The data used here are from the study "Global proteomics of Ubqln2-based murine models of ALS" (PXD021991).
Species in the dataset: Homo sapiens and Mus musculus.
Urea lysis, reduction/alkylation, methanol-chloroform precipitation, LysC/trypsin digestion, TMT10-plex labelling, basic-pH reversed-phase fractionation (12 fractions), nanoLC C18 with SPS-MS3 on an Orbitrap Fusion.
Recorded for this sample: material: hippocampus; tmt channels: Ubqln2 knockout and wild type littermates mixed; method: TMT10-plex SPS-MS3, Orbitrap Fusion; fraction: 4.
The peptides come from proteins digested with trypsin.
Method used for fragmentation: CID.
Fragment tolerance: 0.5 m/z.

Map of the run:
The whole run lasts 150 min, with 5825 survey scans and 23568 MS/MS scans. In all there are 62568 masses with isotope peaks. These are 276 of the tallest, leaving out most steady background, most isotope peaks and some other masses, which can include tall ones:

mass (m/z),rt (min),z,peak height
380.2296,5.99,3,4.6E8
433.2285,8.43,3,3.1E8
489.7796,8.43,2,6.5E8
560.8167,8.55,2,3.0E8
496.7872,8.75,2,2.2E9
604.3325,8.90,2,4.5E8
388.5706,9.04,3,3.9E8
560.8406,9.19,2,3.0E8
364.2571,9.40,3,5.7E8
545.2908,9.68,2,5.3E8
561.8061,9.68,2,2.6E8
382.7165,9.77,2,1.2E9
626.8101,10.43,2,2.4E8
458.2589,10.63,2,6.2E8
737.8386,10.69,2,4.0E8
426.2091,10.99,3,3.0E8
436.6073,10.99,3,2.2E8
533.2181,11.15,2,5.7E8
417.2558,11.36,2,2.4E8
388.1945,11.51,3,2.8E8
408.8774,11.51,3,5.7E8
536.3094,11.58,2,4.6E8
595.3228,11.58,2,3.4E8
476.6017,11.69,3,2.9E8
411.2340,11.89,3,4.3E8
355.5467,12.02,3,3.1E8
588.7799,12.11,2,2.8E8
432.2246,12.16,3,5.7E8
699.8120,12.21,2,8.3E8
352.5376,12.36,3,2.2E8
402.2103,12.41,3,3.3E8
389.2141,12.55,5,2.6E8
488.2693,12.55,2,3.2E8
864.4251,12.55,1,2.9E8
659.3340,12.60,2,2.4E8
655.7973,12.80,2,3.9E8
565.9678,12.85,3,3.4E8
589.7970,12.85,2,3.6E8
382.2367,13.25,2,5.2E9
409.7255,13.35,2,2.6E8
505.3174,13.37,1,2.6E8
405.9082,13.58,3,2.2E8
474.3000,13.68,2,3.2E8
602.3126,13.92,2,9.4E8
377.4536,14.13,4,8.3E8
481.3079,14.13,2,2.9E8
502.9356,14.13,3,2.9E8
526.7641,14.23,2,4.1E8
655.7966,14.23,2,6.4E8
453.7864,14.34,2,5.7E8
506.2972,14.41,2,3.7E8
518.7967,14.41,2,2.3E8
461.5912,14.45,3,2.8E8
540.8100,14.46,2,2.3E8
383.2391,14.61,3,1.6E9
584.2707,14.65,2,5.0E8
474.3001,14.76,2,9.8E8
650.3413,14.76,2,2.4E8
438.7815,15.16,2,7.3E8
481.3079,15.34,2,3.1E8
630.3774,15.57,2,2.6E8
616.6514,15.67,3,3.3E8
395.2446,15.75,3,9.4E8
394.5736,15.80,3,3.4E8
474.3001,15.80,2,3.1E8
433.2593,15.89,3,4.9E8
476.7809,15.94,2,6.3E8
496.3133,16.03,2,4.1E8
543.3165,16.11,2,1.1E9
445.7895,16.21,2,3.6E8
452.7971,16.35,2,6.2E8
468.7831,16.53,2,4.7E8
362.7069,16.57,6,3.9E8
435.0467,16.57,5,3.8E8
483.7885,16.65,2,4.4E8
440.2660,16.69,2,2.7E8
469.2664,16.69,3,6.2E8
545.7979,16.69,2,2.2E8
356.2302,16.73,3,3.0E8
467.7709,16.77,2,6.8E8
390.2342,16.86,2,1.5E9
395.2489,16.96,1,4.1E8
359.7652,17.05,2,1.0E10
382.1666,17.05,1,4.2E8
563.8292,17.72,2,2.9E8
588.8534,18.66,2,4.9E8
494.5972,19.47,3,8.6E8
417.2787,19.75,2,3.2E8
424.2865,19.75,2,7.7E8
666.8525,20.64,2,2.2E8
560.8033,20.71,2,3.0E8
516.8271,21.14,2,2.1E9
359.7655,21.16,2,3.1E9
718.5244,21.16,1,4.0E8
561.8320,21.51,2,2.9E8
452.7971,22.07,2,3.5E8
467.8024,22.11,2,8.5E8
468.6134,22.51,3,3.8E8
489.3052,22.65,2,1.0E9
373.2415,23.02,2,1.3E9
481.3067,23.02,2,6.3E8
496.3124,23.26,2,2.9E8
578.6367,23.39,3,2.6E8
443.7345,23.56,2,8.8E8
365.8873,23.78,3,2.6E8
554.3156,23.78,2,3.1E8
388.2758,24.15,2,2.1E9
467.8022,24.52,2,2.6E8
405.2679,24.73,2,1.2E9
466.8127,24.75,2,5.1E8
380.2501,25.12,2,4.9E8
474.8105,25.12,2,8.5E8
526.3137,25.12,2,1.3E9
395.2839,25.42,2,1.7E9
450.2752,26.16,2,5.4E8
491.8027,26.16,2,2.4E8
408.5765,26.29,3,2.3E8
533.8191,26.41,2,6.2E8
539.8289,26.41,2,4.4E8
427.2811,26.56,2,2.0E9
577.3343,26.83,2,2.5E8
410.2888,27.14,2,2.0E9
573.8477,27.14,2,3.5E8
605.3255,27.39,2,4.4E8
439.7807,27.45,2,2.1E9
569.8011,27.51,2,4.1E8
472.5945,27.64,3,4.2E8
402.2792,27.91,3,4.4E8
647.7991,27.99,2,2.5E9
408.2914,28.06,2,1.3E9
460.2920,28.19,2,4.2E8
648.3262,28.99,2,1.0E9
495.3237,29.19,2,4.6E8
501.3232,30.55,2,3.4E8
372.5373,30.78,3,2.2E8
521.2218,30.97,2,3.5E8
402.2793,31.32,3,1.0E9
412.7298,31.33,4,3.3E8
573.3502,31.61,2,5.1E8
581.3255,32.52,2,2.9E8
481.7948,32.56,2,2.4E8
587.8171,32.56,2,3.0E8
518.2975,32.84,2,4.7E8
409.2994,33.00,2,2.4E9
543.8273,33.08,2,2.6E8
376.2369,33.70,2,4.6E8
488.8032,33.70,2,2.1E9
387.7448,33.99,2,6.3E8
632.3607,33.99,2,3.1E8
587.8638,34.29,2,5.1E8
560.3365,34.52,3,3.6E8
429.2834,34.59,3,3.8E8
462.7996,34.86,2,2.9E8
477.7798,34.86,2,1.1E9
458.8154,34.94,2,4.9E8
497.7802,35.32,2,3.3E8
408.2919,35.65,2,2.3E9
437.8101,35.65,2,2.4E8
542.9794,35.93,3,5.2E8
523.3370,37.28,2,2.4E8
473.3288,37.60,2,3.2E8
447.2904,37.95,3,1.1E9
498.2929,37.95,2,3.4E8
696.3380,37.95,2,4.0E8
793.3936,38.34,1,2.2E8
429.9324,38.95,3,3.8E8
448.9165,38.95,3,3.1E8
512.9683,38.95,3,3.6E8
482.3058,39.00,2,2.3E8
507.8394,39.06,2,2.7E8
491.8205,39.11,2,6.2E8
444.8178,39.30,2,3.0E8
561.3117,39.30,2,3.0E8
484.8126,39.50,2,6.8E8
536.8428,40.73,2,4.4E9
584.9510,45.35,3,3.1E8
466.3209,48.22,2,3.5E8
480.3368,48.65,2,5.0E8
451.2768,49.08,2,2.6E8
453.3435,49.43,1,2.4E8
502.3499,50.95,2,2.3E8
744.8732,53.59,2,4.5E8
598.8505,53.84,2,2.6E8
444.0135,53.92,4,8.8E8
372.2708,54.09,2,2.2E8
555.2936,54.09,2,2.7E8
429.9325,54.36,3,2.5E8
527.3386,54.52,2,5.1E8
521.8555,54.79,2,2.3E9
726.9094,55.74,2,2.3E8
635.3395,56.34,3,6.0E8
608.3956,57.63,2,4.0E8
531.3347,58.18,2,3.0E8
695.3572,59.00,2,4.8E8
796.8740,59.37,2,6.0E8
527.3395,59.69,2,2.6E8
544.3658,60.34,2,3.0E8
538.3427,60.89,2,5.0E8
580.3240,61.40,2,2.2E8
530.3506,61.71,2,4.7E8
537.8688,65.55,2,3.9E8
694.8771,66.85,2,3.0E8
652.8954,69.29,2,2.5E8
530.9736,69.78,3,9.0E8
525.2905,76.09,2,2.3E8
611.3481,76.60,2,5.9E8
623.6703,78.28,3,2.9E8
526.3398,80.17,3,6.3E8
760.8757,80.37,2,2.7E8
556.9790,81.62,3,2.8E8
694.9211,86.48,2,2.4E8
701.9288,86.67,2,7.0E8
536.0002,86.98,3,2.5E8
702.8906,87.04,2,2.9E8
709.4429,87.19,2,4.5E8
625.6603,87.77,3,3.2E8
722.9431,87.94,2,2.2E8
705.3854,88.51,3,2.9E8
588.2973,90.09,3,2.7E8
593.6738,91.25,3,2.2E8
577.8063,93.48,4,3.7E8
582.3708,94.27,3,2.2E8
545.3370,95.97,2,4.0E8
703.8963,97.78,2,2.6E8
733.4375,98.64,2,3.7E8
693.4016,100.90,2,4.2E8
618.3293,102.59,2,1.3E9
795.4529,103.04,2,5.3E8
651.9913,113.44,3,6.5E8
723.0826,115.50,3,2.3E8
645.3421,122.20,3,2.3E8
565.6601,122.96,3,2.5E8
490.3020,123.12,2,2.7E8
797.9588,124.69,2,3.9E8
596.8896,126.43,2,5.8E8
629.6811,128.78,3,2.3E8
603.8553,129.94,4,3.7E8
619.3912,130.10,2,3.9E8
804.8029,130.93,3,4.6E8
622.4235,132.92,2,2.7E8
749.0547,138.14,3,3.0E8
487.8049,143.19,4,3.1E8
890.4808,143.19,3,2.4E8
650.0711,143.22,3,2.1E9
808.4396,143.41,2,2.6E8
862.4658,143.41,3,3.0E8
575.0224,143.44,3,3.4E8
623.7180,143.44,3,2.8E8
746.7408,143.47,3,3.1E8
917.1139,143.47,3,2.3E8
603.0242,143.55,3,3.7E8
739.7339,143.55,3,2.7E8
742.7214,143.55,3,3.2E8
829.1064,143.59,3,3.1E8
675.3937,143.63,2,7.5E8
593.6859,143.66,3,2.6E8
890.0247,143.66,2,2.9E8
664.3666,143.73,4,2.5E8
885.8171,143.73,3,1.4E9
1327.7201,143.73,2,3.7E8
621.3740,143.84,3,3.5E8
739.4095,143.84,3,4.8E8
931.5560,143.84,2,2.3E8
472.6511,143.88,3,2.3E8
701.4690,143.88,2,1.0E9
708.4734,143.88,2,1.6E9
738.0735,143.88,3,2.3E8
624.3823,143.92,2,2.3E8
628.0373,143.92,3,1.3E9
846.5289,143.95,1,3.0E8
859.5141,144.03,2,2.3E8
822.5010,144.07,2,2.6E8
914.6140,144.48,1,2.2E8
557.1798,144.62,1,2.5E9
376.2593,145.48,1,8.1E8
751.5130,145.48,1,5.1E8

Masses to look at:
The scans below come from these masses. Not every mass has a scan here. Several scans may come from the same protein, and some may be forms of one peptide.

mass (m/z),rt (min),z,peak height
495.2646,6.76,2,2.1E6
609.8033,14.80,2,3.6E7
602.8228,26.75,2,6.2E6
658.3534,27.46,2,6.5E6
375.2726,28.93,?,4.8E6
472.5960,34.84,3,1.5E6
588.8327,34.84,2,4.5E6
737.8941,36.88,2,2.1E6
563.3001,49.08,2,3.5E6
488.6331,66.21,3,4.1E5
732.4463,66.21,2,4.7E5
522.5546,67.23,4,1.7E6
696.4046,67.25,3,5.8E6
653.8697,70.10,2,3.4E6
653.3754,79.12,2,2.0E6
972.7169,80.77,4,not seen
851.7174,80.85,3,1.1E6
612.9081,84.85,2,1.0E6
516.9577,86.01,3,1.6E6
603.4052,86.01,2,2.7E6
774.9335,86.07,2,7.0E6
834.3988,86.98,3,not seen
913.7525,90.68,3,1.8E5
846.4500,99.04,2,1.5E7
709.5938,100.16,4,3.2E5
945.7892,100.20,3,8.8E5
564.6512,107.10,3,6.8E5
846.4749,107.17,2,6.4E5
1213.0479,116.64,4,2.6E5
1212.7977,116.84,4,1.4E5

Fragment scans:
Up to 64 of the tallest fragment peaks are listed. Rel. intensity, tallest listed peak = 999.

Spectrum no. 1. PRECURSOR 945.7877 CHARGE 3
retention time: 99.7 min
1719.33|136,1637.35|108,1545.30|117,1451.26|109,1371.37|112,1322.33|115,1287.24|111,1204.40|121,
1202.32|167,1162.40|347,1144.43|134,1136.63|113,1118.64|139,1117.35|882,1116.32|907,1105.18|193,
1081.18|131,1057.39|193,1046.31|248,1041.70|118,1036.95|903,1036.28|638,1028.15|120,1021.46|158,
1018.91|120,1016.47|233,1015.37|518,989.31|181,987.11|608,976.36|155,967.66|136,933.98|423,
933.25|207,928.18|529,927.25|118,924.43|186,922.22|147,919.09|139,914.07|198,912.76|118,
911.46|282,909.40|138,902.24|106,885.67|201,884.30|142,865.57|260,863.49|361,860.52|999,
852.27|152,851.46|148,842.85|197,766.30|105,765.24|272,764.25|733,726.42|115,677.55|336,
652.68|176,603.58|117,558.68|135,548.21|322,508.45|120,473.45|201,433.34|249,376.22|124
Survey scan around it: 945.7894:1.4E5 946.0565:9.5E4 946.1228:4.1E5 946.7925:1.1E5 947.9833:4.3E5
Suggested sequence: (+229.16)-GDAFTYMTPSASSQGNQVSEN(+0.98)GK(+229.16)
Probability: 99%
Peak labels: y1 (376.22), y2 (433.34), y3 (548.21), y4 or b11-18^2 (677.55), y5 (764.25), y5+i (765.24), y15-18^2 (851.46), y15^2 (860.52), y6 (863.49), b6 (884.30), b16-18^2 (914.07), y17^2 (976.36), b17^2 (987.11), b7 (1015.37), b7+i (1016.47), b18^2 (1036.95), b8 (1116.32), b20^2 or y9-18 (1144.43), y9 (1162.40), b21^2 (1202.32), b11 (1371.37)

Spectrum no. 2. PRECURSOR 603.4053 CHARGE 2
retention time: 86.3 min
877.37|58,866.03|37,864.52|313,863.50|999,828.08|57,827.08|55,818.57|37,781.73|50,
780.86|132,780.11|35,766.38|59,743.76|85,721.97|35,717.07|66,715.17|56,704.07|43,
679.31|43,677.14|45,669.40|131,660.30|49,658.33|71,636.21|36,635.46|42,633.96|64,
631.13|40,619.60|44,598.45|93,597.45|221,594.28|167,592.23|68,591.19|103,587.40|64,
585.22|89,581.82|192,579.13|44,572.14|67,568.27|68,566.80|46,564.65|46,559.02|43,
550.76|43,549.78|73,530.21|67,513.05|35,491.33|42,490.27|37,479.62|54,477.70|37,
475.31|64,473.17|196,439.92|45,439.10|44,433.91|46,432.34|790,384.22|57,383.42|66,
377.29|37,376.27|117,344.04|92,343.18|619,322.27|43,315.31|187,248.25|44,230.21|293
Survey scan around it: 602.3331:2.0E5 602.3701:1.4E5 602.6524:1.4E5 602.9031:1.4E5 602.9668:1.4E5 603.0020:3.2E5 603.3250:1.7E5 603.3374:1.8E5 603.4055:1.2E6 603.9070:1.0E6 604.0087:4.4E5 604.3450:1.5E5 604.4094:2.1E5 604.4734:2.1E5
Suggested sequence: (+229.16)-IPPPVPK(+229.16)
Probability: 95%
Peak labels: a1 (315.31), b1 (343.18), y1 (376.27), y1+i (377.29), y6^2 (432.34), y2 (473.17), precursor-18^2 (594.28), y4 (669.40), y5 (766.38), y6 (863.50), y6+i (864.52)

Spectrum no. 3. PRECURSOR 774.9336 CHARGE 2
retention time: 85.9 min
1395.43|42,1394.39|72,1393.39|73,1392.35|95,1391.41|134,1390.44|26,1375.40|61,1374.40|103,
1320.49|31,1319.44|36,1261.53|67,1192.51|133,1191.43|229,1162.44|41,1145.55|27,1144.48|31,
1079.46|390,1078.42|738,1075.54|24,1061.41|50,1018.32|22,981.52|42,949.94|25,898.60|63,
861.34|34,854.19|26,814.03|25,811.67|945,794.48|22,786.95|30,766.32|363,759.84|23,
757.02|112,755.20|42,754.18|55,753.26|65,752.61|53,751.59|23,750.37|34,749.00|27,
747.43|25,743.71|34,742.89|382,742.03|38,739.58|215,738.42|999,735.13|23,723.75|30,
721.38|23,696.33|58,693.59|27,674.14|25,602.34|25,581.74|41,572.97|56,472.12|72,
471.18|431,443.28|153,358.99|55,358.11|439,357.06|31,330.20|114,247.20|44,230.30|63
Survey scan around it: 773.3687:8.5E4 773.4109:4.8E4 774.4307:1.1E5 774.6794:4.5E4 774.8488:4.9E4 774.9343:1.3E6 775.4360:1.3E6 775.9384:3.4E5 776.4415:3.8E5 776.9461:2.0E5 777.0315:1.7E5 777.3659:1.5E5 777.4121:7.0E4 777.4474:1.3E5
Suggested sequence: (+229.16)-QLPQDSYTVLR
Probability: 99%
Peak labels: a1 (330.20), b1 (358.11), b1+i (358.99), a2 (443.28), b2 (471.18), b2+i (472.12), b4 (696.33), y6-17 (721.38), y6 (738.42), y6+i (739.58), y8 (981.52), y9 (1078.42), y9+i (1079.46), b8-18 (1144.48), b8 (1162.44), y10 (1191.43), y10+i (1192.51), b9 (1261.53), b10 (1374.40), b10+i (1375.40)

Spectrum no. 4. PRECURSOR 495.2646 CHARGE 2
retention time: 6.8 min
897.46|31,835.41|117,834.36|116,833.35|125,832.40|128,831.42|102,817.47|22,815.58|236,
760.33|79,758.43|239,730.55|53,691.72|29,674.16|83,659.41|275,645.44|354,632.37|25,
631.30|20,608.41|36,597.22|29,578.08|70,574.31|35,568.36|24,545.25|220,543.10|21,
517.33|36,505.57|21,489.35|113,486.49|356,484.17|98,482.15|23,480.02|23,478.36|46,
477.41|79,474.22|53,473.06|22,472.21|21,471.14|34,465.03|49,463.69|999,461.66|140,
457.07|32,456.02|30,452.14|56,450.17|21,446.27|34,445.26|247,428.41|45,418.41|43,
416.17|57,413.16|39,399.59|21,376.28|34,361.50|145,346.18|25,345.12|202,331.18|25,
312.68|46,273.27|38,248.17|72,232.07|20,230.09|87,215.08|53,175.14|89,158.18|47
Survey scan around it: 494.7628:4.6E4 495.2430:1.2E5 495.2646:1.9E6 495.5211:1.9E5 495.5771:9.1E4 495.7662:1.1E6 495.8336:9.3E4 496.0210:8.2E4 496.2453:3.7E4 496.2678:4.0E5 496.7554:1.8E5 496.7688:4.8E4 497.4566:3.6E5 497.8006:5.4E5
Suggested sequence: (+229.16)-DAENVGR
Probability: 99%
Peak labels: y1-17 (158.18), y1 (175.14), y2 (232.07), y3 (331.18), b1 (345.12), b2 (416.17), y4 (445.26), y4+i (446.27), precursor-18^2 (486.49), a3 (517.33), b3 (545.25), y5 (574.31), y6 (645.44), b4 (659.41), b5 (758.43), b6 (815.58)

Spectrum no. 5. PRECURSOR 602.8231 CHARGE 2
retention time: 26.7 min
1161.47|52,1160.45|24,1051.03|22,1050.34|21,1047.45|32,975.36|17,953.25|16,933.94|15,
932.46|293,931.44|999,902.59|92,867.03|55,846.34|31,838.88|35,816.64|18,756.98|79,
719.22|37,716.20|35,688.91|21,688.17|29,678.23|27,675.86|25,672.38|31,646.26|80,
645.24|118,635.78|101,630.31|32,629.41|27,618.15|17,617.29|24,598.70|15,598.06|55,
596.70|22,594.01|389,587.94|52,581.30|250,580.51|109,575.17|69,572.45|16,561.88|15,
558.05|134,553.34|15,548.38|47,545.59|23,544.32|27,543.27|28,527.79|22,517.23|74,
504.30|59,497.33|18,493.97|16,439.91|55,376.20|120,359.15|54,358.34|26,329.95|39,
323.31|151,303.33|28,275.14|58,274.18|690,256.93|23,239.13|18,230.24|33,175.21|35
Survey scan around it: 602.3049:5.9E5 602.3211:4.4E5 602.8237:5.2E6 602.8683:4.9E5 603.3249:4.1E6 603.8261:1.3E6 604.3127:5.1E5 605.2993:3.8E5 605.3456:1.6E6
Suggested sequence: (+229.16)-ESELQDVR
Probability: 98%
Peak labels: y1 (175.21), y2 (274.18), b1 (359.15), y4 (517.23), b3 (575.17), precursor-18^2 (594.01), y5 (630.31), y7 (846.34), b6 (931.44), b6+i (932.46)

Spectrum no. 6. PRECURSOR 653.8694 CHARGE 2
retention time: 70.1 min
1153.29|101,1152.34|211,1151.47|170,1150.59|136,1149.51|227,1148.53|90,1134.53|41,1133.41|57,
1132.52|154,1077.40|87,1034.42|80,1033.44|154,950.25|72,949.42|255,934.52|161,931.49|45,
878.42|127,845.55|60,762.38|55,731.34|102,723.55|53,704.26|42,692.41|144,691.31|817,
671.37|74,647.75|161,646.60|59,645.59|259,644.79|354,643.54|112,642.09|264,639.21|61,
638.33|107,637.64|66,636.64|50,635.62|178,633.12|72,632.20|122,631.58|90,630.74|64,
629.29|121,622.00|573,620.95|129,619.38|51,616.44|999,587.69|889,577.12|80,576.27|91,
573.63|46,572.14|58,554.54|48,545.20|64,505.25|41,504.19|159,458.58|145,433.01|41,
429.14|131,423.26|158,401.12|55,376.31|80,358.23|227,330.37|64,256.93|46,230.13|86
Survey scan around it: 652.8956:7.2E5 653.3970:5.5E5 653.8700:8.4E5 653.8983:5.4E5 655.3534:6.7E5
Suggested sequence: (+229.16)-QAFN(+0.98)ATAVVR
Probability: 99%
Peak labels: a1 (330.37), b1 (358.23), a2 (401.12), b2 (429.14), y5 (545.20), b3 (576.27), y6 (616.44), precursor-18^2 (644.79), b4 (691.31), b4+i (692.41), y7 (731.34), b5 (762.38), b6-18 (845.55), y8 (878.42), y9-18 (931.49), b7 (934.52), y9 (949.42), y9+i (950.25), b8 (1033.44), b8+i (1034.42), b9 (1132.52), b9+i (1133.41)

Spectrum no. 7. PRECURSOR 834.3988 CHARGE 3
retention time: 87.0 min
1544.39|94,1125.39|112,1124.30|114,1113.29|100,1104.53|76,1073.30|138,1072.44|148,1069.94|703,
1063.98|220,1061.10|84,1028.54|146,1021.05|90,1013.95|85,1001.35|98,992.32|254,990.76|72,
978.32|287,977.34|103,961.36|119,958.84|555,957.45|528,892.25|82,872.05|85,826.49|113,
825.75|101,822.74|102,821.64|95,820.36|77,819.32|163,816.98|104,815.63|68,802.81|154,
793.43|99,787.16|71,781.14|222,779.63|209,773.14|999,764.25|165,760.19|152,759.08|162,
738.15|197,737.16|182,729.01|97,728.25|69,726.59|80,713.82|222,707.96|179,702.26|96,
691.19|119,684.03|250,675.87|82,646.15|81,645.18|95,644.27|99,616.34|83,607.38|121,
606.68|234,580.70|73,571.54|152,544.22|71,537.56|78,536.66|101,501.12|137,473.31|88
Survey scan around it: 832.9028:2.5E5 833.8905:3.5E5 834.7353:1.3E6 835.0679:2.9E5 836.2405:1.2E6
Suggested sequence: (+229.16)-EAANDTGLASAQDAPTGPQLSEE
Probability: 90%
Peak labels: a3 (473.31), b3 (501.12), b11-18^2 (606.68), y6 (702.26), b13-18^2 (728.25), b13^2 (737.16), y7 (759.08), b14^2 (773.14), b15^2 (821.64), b16^2 (872.05), y9 (957.45), b8 (1001.35), y10 (1028.54), b20^2 (1069.94), b9 (1072.44), b21^2 (1113.29)

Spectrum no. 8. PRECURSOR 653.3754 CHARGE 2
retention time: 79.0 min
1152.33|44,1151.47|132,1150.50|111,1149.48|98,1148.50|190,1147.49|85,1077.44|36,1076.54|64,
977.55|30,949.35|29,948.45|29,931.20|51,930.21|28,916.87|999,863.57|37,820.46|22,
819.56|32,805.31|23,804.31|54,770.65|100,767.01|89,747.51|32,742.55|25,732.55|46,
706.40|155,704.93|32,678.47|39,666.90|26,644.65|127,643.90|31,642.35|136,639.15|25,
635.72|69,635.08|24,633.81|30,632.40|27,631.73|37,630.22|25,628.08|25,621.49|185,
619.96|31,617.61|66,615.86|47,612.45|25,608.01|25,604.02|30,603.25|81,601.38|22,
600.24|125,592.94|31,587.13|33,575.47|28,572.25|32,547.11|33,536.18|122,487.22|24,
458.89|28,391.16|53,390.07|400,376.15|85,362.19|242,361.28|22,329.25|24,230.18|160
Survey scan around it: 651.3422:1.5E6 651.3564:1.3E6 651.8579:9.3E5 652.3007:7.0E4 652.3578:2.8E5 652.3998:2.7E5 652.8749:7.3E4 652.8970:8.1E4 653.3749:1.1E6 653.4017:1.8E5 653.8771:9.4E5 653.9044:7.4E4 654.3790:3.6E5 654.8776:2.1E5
Suggested sequence: (+229.16)-C(+57.02)PLGLC(+57.02)K(+229.16)
Probability: 90%
Peak labels: a1 (362.19), y1 (376.15), b1 (390.07), b1+i (391.16), b2 (487.22), y2 (536.18), a3 (572.25), b3 (600.24), b3+i (601.38), y4 (706.40), y5 (819.56)

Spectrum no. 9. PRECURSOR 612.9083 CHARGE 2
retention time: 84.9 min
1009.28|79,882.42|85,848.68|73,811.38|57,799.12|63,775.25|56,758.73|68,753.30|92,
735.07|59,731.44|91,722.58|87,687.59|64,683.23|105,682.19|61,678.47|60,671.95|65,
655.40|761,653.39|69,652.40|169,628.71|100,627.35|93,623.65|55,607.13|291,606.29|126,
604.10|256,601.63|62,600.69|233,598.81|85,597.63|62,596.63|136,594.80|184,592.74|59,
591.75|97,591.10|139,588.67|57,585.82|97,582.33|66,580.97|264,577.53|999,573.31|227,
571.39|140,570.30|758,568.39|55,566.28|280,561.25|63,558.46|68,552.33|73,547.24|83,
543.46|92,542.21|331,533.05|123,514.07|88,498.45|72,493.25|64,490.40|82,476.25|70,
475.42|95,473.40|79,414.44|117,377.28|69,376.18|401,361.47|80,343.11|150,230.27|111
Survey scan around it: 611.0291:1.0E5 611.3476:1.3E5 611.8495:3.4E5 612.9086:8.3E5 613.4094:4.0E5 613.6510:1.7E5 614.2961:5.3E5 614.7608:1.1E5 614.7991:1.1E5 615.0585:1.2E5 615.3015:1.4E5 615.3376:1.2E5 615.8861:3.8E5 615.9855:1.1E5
Suggested sequence: (+229.16)-LAQIPPK(+229.16)
Probability: 99%
Peak labels: b1 (343.11), y1 (376.18), y1+i (377.28), b2 (414.44), y2 (473.40), b3 (542.21), y3-18 (552.33), y3 (570.30), y3+i (571.39), precursor-18^2 (604.10), b4 (655.40), y4 (683.23), y5 (811.38), y6 (882.42)

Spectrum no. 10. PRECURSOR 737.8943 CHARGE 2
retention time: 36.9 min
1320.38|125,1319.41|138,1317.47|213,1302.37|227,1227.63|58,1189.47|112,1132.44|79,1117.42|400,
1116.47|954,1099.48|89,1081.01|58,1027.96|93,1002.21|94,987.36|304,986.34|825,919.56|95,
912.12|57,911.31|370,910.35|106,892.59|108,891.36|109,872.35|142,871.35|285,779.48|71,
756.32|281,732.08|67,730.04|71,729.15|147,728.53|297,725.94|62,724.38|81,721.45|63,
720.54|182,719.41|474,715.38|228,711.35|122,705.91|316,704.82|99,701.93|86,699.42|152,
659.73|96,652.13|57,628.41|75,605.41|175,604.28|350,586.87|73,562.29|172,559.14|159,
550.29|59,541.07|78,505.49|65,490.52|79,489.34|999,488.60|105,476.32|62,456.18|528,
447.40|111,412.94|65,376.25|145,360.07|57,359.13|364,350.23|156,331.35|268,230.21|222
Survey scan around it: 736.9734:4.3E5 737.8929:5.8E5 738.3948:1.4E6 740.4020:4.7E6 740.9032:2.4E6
Suggested sequence: (+229.16)-EPQGDDDLK(+229.16)
Probability: 99%
Peak labels: b1 (359.13), y1 (376.25), b2 (456.18), y2 (489.34), y2+i (490.52), y3 (604.28), y3+i (605.41), y4 (719.41), y4+i (720.54), precursor-18^2 (729.15), b5 (756.32), b6 (871.35), b6+i (872.35), y6 (891.36), b7 (986.34), b7+i (987.36), b8 or y8-17 (1099.48), y8 (1116.47), y8+i (1117.42)

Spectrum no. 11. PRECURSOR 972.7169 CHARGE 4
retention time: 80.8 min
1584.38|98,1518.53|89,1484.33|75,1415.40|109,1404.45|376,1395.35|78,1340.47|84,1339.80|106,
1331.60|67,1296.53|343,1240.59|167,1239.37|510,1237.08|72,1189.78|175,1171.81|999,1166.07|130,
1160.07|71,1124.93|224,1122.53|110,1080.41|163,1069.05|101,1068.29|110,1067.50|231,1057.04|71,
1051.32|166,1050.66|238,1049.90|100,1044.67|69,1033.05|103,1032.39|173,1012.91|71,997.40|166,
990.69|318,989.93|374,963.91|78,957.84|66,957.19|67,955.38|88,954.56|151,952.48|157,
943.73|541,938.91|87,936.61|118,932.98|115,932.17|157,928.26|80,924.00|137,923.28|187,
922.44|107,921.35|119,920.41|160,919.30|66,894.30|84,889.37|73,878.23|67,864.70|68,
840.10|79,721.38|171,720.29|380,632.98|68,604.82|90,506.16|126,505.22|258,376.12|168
Suggested sequence: (+229.16)-DSANAGVVQESQPQHVDAADEVDSQC(+57.02)SISQEK(+229.16) selected as M+1
Probability: 90%
Peak labels: y1 (376.12), y2 (505.22), y8^2 (604.82), y4 (720.29), y4+i (721.38), b15^2 (889.37), y6 (920.41), y6+i (921.35), b16^2 (938.91), y16-17^2 or y16-18^2 (997.40), b18^2 (1032.39), b19^2 (1067.50), y7 (1080.41), b20^2 (1124.93), b21^2 (1189.78), b22^2 (1239.37), b23^2 (1296.53), b24^2 (1340.47), b25^2 (1404.45), b26^2 (1484.33), b27-18^2 (1518.53), b28^2 (1584.38)

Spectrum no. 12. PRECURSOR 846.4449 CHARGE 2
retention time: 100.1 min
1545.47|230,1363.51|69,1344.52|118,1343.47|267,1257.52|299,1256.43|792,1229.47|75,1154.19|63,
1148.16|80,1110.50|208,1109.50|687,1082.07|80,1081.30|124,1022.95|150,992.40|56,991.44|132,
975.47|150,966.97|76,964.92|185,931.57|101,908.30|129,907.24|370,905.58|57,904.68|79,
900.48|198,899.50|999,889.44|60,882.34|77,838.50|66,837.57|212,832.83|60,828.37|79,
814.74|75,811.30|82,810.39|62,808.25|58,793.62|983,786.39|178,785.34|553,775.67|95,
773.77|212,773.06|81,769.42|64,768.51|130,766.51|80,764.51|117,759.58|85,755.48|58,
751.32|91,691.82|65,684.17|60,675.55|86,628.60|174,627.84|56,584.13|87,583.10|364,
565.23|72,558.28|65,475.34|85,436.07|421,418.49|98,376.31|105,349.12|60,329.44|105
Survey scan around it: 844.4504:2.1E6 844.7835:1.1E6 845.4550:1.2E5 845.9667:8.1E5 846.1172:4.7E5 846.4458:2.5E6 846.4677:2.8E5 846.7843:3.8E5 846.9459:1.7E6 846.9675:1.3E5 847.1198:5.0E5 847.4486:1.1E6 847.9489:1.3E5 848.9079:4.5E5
Suggested sequence: (+229.16)-VTQQVNPIFSNSQ(+0.98)
Probability: 55%
Could also be: (+229.16)-VTQQVNPIFSN(+0.98)SQ 40%
The fragments leave the site open.
Peak labels for the leading candidate: y3 (349.12), y4 (436.07), b3 (558.28), y5-18 (565.23), y5 (583.10), y5+i (584.13), b5-17 (768.51), b5-17+i (769.42), b5 (785.34), b5+i (786.39), y7 (793.62), precursor-18^2 (837.57), b6-17 (882.34), y8-18 (889.44), b6 (899.50), b6+i (900.48), y8 (907.24), y8+i (908.30), b8 (1109.50), b8+i (1110.50), b9 (1256.43), b9+i (1257.52), b10 (1343.47), b10+i (1344.52), y12 (1363.51)

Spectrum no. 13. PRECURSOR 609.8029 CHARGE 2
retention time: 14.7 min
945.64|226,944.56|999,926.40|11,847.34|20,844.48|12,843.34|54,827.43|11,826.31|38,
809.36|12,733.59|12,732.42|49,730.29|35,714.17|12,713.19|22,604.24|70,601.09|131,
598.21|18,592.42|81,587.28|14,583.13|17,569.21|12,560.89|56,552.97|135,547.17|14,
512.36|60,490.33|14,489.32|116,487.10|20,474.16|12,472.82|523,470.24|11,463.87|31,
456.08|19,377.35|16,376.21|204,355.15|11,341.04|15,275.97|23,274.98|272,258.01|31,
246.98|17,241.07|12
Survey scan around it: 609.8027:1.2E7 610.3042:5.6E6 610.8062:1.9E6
Suggested sequence: NC(+57.02)PDQDLK(+229.16)
Probability: 99%
Peak labels: b2-17 (258.01), b2 (274.98), y1 (376.21), y1+i (377.35), y6-18^2 (463.87), y6^2 (472.82), y2 (489.32), y2+i (490.33), y7^2 (552.97), precursor-18^2 (601.09), y3 (604.24), b6-17 (713.19), b6-17+i (714.17), b6 (730.29), y4 (732.42), y4+i (733.59), b7-17 (826.31), b7-17+i (827.43), b7 (843.34), b7+i (844.48), y5 (847.34), y6 (944.56), y6+i (945.64)

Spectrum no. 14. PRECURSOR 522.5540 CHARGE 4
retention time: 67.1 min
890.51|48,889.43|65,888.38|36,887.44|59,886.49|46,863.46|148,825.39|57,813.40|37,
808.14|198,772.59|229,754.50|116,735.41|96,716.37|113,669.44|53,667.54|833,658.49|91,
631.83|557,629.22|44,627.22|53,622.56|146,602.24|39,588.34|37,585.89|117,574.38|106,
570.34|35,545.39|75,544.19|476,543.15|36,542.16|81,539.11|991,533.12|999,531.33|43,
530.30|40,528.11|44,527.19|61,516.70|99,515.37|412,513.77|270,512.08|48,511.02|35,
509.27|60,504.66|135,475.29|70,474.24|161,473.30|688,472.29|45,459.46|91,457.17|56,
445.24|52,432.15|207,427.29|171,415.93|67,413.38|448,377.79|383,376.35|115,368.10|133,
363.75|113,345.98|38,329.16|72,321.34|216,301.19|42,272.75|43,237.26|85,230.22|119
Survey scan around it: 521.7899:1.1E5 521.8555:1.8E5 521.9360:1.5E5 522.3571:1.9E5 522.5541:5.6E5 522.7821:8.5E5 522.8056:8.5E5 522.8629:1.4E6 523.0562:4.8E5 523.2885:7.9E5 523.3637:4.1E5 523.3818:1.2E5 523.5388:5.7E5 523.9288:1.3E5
Suggested sequence: (+229.16)-SVQPLADDDSK(+229.16)PK(+229.16)
Probability: 99%
Peak labels: y2^2 (237.26), y1 (376.35), b6^2 (413.38), y4^2 (459.46), y2 (473.30), y2+i (474.24), y10^3 (515.37), b3 (544.19), b3+i (545.39), y6^2 (574.38), b9^2 (585.89), y7^2 (631.83), y8-18^2 (658.49), y8^2 (667.54), b5 (754.50), y10^2 (772.59), b11^2 (808.14), b6 (825.39)

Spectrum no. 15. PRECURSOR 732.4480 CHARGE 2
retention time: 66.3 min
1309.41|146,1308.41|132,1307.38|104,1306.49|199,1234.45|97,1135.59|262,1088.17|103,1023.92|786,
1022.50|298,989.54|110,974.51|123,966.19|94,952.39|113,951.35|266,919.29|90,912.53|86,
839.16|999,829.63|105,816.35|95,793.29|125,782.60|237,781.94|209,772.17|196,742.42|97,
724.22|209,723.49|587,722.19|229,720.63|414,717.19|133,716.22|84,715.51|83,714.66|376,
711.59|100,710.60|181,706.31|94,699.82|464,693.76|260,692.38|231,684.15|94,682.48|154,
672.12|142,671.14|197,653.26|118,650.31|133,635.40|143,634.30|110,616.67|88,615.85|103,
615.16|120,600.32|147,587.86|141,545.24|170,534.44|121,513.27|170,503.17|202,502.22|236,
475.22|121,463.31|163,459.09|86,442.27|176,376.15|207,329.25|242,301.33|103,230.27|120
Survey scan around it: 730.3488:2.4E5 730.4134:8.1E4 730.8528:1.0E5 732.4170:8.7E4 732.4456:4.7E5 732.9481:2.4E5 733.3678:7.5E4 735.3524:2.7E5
Suggested sequence: (+229.16)-VLASAASTASK(+229.16)
Probability: 99%
Peak labels: b1 (329.25), y1 (376.15), b2 (442.27), y2 (463.31), b3 (513.27), b4 (600.32), y4 (635.40), b5-18 (653.26), precursor-18^2 (723.49), b6 (742.42), y6 (793.29), b8-18 (912.53), y8 (951.35), y8+i (952.39), y9 (1022.50), y10 (1135.59)

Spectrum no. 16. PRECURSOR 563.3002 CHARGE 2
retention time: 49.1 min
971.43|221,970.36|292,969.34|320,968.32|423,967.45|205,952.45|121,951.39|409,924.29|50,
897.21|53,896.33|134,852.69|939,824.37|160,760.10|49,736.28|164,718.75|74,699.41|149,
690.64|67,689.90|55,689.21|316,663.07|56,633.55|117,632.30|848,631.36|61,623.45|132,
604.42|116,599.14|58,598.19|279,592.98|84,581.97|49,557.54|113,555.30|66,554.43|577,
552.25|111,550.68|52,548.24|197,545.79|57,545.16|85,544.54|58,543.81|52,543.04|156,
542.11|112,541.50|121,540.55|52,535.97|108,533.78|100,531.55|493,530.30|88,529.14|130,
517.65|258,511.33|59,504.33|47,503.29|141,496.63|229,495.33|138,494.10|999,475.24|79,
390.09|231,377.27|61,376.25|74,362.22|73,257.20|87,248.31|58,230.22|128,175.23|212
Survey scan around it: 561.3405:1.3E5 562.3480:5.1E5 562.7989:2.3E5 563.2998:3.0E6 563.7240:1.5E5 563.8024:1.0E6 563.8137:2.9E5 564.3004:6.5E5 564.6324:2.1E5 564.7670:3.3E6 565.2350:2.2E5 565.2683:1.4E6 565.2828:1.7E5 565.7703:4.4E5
Suggested sequence: (+229.16)-C(+57.02)LEGYVR
Probability: 98%
Peak labels: y1 (175.23), a1 (362.22), b1 (390.09), a2 (475.24), y4 (494.10), b2 (503.29), b2+i (504.33), precursor-18^2 (554.43), a3 (604.42), y5 (623.45), b3 (632.30), b4 (689.21), y6 (736.28), b6 (951.39), b6+i (952.45)

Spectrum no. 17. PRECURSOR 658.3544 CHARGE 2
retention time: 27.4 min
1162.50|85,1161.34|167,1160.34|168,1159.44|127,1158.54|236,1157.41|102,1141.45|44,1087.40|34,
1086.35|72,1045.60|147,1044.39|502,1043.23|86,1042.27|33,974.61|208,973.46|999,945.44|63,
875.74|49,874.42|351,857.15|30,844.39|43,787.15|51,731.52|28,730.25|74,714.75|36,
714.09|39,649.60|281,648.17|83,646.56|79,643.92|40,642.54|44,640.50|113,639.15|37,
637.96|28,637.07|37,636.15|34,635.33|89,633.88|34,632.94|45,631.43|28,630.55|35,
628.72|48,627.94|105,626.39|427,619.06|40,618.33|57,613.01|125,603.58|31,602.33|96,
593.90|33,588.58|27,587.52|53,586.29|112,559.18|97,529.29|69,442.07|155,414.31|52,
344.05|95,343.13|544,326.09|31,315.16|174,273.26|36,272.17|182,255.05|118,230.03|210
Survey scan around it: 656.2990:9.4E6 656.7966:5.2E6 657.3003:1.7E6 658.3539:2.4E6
Suggested sequence: (+229.16)-LVC(+57.02)QGGEAPR
Probability: 99%
Peak labels: y2-17 (255.05), y2 (272.17), a1 (315.16), y3-17 (326.09), y3 (343.13), a2 (414.31), y5 (529.29), y6 (586.29), b3 (602.33), precursor-18^2 (649.60), b4 (730.25), b6 (844.39), y8 (874.42), a7 (945.44), y9 (973.46), y9+i (974.61), b8 (1044.39), b9 (1141.45)

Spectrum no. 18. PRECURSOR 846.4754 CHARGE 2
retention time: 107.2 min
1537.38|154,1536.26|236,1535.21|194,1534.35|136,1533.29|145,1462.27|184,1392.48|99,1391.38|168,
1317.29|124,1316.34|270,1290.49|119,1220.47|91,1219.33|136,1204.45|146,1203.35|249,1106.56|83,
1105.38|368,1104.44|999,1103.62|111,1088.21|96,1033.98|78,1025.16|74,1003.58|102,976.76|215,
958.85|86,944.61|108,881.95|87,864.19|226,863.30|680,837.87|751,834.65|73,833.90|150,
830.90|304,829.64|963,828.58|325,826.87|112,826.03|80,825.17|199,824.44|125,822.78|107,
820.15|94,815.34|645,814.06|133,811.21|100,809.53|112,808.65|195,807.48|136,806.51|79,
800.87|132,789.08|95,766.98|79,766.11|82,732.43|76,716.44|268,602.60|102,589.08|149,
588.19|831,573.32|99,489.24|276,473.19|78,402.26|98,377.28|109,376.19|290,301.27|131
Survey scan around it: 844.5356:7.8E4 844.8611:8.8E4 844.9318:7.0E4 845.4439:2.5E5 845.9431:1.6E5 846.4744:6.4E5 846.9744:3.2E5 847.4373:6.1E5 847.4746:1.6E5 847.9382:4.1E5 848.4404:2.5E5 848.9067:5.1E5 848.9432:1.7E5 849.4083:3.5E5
Suggested sequence: (+229.16)-ATADC(+57.02)DLGAVLK(+229.16)
Probability: 99%
Peak labels: b1 (301.27), y1 (376.19), b2 (402.26), b3 (473.19), y2 (489.24), b4 or y3 (588.19), y5 (716.44), y6 (829.64), b6 (863.30), b6+i (864.19), y7 (944.61), y8 or b9 (1104.44), b10 (1203.35), b10+i (1204.45), y9 (1219.33), y9+i (1220.47), y10 (1290.49), y11 (1391.38), y11+i (1392.48)

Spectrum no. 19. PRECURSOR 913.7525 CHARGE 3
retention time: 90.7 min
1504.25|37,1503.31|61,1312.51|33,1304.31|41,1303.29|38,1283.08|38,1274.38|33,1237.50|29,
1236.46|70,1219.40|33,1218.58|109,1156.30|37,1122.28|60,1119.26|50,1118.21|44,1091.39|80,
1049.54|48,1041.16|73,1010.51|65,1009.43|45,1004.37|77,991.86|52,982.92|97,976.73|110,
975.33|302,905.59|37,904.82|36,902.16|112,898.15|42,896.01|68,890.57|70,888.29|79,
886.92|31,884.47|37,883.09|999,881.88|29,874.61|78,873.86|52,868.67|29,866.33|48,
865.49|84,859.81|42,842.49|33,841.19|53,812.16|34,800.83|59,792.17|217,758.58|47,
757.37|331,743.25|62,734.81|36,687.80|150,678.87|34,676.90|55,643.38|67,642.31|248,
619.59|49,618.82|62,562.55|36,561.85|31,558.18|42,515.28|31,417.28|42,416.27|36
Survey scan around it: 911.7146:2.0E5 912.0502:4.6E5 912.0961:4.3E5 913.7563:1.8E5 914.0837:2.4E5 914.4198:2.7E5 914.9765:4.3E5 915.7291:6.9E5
Suggested sequence: (+229.16)-SVTENDENGQAENFSMDPQLER
Probability: 99%
Peak labels: b2 (416.27), y3 (417.28), y5 (642.31), y5+i (643.38), b11^2 (687.80), y6 (757.37), b14^2 (883.09), y7 (888.29), y8 (975.33), b16-18^2 (982.92), b16^2 (991.86), b7 (1004.37), b20^2 (1218.58), y10 (1236.46), y10+i (1237.50), b21^2 (1283.08)

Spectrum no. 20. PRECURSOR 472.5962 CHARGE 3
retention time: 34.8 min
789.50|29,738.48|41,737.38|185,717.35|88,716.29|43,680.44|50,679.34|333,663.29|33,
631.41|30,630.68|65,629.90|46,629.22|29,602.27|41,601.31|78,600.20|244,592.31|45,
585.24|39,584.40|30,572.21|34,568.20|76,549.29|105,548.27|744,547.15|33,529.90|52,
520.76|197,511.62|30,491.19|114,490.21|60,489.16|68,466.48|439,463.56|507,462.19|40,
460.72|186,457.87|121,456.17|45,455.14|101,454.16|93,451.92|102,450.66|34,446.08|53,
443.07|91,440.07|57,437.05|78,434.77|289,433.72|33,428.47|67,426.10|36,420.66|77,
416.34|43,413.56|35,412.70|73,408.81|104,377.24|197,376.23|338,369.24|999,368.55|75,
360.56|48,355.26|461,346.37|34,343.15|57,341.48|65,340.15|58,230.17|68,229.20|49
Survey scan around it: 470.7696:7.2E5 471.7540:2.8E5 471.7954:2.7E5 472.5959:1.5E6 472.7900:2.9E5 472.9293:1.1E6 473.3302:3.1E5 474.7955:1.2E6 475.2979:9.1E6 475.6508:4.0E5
Suggested sequence: (+229.16)-LQEHMGDK(+229.16)
Probability: 99%
Peak labels: y4^2 (340.15), b1 (343.15), b4^2 (369.24), y1 (376.23), y5^2 (408.81), b5^2 (434.77), b6-18^2 or b2-17 (454.16), b6^2 (463.56), precursor-18^3 (466.48), y2 (491.19), b7^2 (520.76), y3 (548.27), y3+i (549.29), b3 (600.20), b3+i (601.31), y4 (679.34), y4+i (680.44), b4 (737.38), b4+i (738.48)

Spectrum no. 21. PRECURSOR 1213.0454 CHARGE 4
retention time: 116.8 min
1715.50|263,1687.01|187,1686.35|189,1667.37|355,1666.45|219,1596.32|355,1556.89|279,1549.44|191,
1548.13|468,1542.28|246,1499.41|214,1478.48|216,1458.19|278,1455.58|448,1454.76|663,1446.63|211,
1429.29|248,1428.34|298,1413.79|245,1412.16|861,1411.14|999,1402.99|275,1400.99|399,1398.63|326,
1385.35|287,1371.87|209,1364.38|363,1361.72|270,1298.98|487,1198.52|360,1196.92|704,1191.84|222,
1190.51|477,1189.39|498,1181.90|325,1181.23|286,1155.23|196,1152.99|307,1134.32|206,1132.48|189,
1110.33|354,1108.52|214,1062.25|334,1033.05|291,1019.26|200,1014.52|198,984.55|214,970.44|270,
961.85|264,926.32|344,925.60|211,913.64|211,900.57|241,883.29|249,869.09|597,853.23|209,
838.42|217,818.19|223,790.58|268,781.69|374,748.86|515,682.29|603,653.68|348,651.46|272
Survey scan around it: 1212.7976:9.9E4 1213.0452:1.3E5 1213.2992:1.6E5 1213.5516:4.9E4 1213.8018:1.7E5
Suggested sequence: (+229.16)-YQC(+57.02)ESENLNEVASDASPESQNC(+57.02)SVALQEDPSAEQTVC(+57.02)DK(+229.16) selected as M+2
Probability: 30%
Could also be: (+229.16)-YQC(+57.02)ESENLNEVASDASPESQN(+0.98)C(+57.02)SVALQEDPSAEQTVC(+57.02)DK(+229.16) selected as M+1 5%; (+229.16)-YQC(+57.02)ESEN(+0.98)LNEVASDASPESQNC(+57.02)SVALQEDPSAEQTVC(+57.02)DK(+229.16) selected as M+1 5%; (+229.16)-YQC(+57.02)ESENLN(+0.98)EVASDASPESQNC(+57.02)SVALQEDPSAEQTVC(+57.02)DK(+229.16) selected as M+1 5%
The extra dalton could be deamidation or an isotope peak.
Peak labels for the leading candidate: y3 (651.46), y10^2 (682.29), y7 (1108.52), b22^2 (1371.87), y23^2 (1411.14), y24^2 (1454.76), y11 or b10-18 (1478.48), b26^2 (1556.89)

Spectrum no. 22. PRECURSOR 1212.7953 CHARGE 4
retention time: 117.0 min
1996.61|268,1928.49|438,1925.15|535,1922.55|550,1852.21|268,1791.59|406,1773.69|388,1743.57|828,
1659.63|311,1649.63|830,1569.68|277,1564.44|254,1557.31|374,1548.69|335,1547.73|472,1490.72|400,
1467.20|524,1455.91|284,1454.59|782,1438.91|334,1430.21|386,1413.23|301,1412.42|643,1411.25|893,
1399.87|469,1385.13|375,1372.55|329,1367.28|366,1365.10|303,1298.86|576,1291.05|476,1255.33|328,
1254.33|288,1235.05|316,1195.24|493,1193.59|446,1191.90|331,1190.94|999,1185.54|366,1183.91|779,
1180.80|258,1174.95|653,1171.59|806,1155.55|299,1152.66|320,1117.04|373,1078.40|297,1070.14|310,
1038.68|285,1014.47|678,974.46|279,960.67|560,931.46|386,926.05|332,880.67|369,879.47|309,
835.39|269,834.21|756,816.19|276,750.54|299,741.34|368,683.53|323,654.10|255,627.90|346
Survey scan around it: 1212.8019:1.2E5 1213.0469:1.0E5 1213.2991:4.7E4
Suggested sequence: (+229.16)-YQC(+57.02)ESEN(+0.98)LNEVASDASPESQNC(+57.02)SVALQEDPSAEQTVC(+57.02)DK(+229.16)
Probability: 30%
Could also be: (+229.16)-YQC(+57.02)ESENLN(+0.98)EVASDASPESQNC(+57.02)SVALQEDPSAEQTVC(+57.02)DK(+229.16) 10%; (+229.16)-YQ(+0.98)C(+57.02)ESENLNEVASDASPESQNC(+57.02)SVALQEDPSAEQTVC(+57.02)DK(+229.16) 5%
The fragments leave the site open.
Peak labels for the leading candidate: y4 (750.54), y15^2 (960.67), y19^2 (1190.94), b20^2 (1235.05), b8 or y20^2 (1254.33), b22^2 (1372.55), y23^2 (1411.25), y24^2 (1454.59), b24-18^2 (1455.91), y26^2 (1547.73), b26^2 (1557.31), b29^2 (1743.57), b30^2 (1791.59)

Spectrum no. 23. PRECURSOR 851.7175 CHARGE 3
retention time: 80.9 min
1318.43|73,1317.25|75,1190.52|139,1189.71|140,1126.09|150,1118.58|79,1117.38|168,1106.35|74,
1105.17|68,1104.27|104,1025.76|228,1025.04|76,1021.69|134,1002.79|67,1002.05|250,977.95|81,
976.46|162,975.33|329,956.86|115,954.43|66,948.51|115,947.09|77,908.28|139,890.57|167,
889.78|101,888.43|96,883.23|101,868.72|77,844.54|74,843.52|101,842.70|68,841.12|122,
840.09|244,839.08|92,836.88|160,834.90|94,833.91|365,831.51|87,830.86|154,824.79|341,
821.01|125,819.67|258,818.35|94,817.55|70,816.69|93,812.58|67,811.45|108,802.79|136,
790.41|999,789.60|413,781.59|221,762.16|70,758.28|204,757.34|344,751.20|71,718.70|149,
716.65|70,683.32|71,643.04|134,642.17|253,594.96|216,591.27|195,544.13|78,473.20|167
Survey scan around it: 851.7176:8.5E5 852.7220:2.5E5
Compared with scan 19, the neutral mass is about 186.11 Da lighter. The peaks in common include that scan's y5, y6, y7 and y8. Moved by the same mass, divided by the ion's charge: scan 19's b7 to 818.35 (b5 here), b14^2 to 789.60 (b12^2 here).
Suggested sequence: (+229.16)-TENDENGQAENFSMDPQLER
Probability: 90%
Peak labels: y5 (642.17), y5+i (643.04), y11^2 (683.32), y12^2 (718.70), y6 (757.34), y6+i (758.28), b12^2 (789.60), y14^2 (811.45), b5 (818.35), y7 (888.43), b14-18^2 (889.78), y8 (975.33), y8+i (976.46), b8 (1117.38)

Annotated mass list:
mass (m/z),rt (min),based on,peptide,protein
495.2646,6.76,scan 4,(+229.16)-DAENVGR,Cadps
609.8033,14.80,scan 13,NC(+57.02)PDQDLK(+229.16),Cadps
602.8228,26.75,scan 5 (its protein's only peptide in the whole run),(+229.16)-ESELQDVR,Gcc2 (rests on one peptide)
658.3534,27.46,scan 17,(+229.16)-LVC(+57.02)QGGEAPR,Egln1
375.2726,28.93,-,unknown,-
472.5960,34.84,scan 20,(+229.16)-LQEHMGDK(+229.16),Nek4
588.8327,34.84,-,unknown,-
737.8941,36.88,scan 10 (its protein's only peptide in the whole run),(+229.16)-EPQGDDDLK(+229.16),Tada1 (rests on one peptide)
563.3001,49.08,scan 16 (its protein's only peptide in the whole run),(+229.16)-C(+57.02)LEGYVR,Megf9 (rests on one peptide)
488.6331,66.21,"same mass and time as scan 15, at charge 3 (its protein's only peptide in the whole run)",(+229.16)-VLASAASTASK(+229.16),Slco2b1 (rests on one peptide)
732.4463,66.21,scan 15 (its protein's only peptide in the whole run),(+229.16)-VLASAASTASK(+229.16),Slco2b1 (rests on one peptide)
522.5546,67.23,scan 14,(+229.16)-SVQPLADDDSK(+229.16)PK(+229.16),Pde1b
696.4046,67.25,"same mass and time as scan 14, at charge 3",(+229.16)-SVQPLADDDSK(+229.16)PK(+229.16),Pde1b
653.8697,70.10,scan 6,(+229.16)-QAFN(+0.98)ATAVVR,Camk1d (or a close relative)
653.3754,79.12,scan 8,(+229.16)-C(+57.02)PLGLC(+57.02)K(+229.16),Dgkd
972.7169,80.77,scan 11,(+229.16)-DSANAGVVQESQPQHVDAADEVDSQC(+57.02)SISQEK(+229.16) selected as M+1,Nek4
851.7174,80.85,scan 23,(+229.16)-TENDENGQAENFSMDPQLER,Dnm3
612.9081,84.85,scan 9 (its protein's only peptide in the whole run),(+229.16)-LAQIPPK(+229.16),Pals1 (rests on one peptide)
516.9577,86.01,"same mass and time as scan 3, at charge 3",(+229.16)-QLPQDSYTVLR,Nhsl2
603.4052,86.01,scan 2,(+229.16)-IPPPVPK(+229.16),Nhsl2
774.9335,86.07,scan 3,(+229.16)-QLPQDSYTVLR,Nhsl2
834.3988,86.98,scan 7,(+229.16)-EAANDTGLASAQDAPTGPQLSEE,Ankmy2
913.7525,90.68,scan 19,(+229.16)-SVTENDENGQAENFSMDPQLER,a variant or close relative of Dnm3
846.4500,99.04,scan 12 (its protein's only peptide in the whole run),(+229.16)-VTQQVNPIFSNSQ(+0.98) (site uncertain),Gmpr2 (rests on one peptide)
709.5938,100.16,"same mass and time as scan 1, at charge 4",(+229.16)-GDAFTYMTPSASSQGNQVSEN(+0.98)GK(+229.16),Nhsl2
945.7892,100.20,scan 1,(+229.16)-GDAFTYMTPSASSQGNQVSEN(+0.98)GK(+229.16),Nhsl2
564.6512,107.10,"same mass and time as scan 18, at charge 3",(+229.16)-ATADC(+57.02)DLGAVLK(+229.16),Pdhx
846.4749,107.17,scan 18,(+229.16)-ATADC(+57.02)DLGAVLK(+229.16),Pdhx
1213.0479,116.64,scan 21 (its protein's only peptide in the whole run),(+229.16)-YQC(+57.02)ESENLNEVASDASPESQNC(+57.02)SVALQEDPSAEQTVC(+57.02)DK(+229.16) selected as M+2 (only a guess),"Gcc2, if the peptide is right (rests on one peptide)"
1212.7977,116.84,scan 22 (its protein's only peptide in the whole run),(+229.16)-YQC(+57.02)ESEN(+0.98)LNEVASDASPESQNC(+57.02)SVALQEDPSAEQTVC(+57.02)DK(+229.16) (only a guess),"Gcc2, if the peptide is right (rests on one peptide)"

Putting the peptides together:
- Scans 1, 2 and 3: 3 peptides of NHS-like protein 2 (Nhsl2, B1AXH1). These scans cover residues 393-415, 914-924 and 994-1000 of its 1219 residues.
- Scans 4 and 13: 2 peptides of Calcium-dependent secretion activator 1 (Cadps, Q80TJ1). These scans cover residues 500-507 and 867-873 of its 1355 residues.
- Scans 11 and 20: 2 peptides of Serine/threonine-protein kinase Nek4 (Nek4, Q9Z1J2). These scans cover residues 377-408 and 765-772 of its 792 residues.
- Scans 19 and 23: 2 peptides of Dynamin-3 (Dnm3, Q8BZ98) or of its close relatives.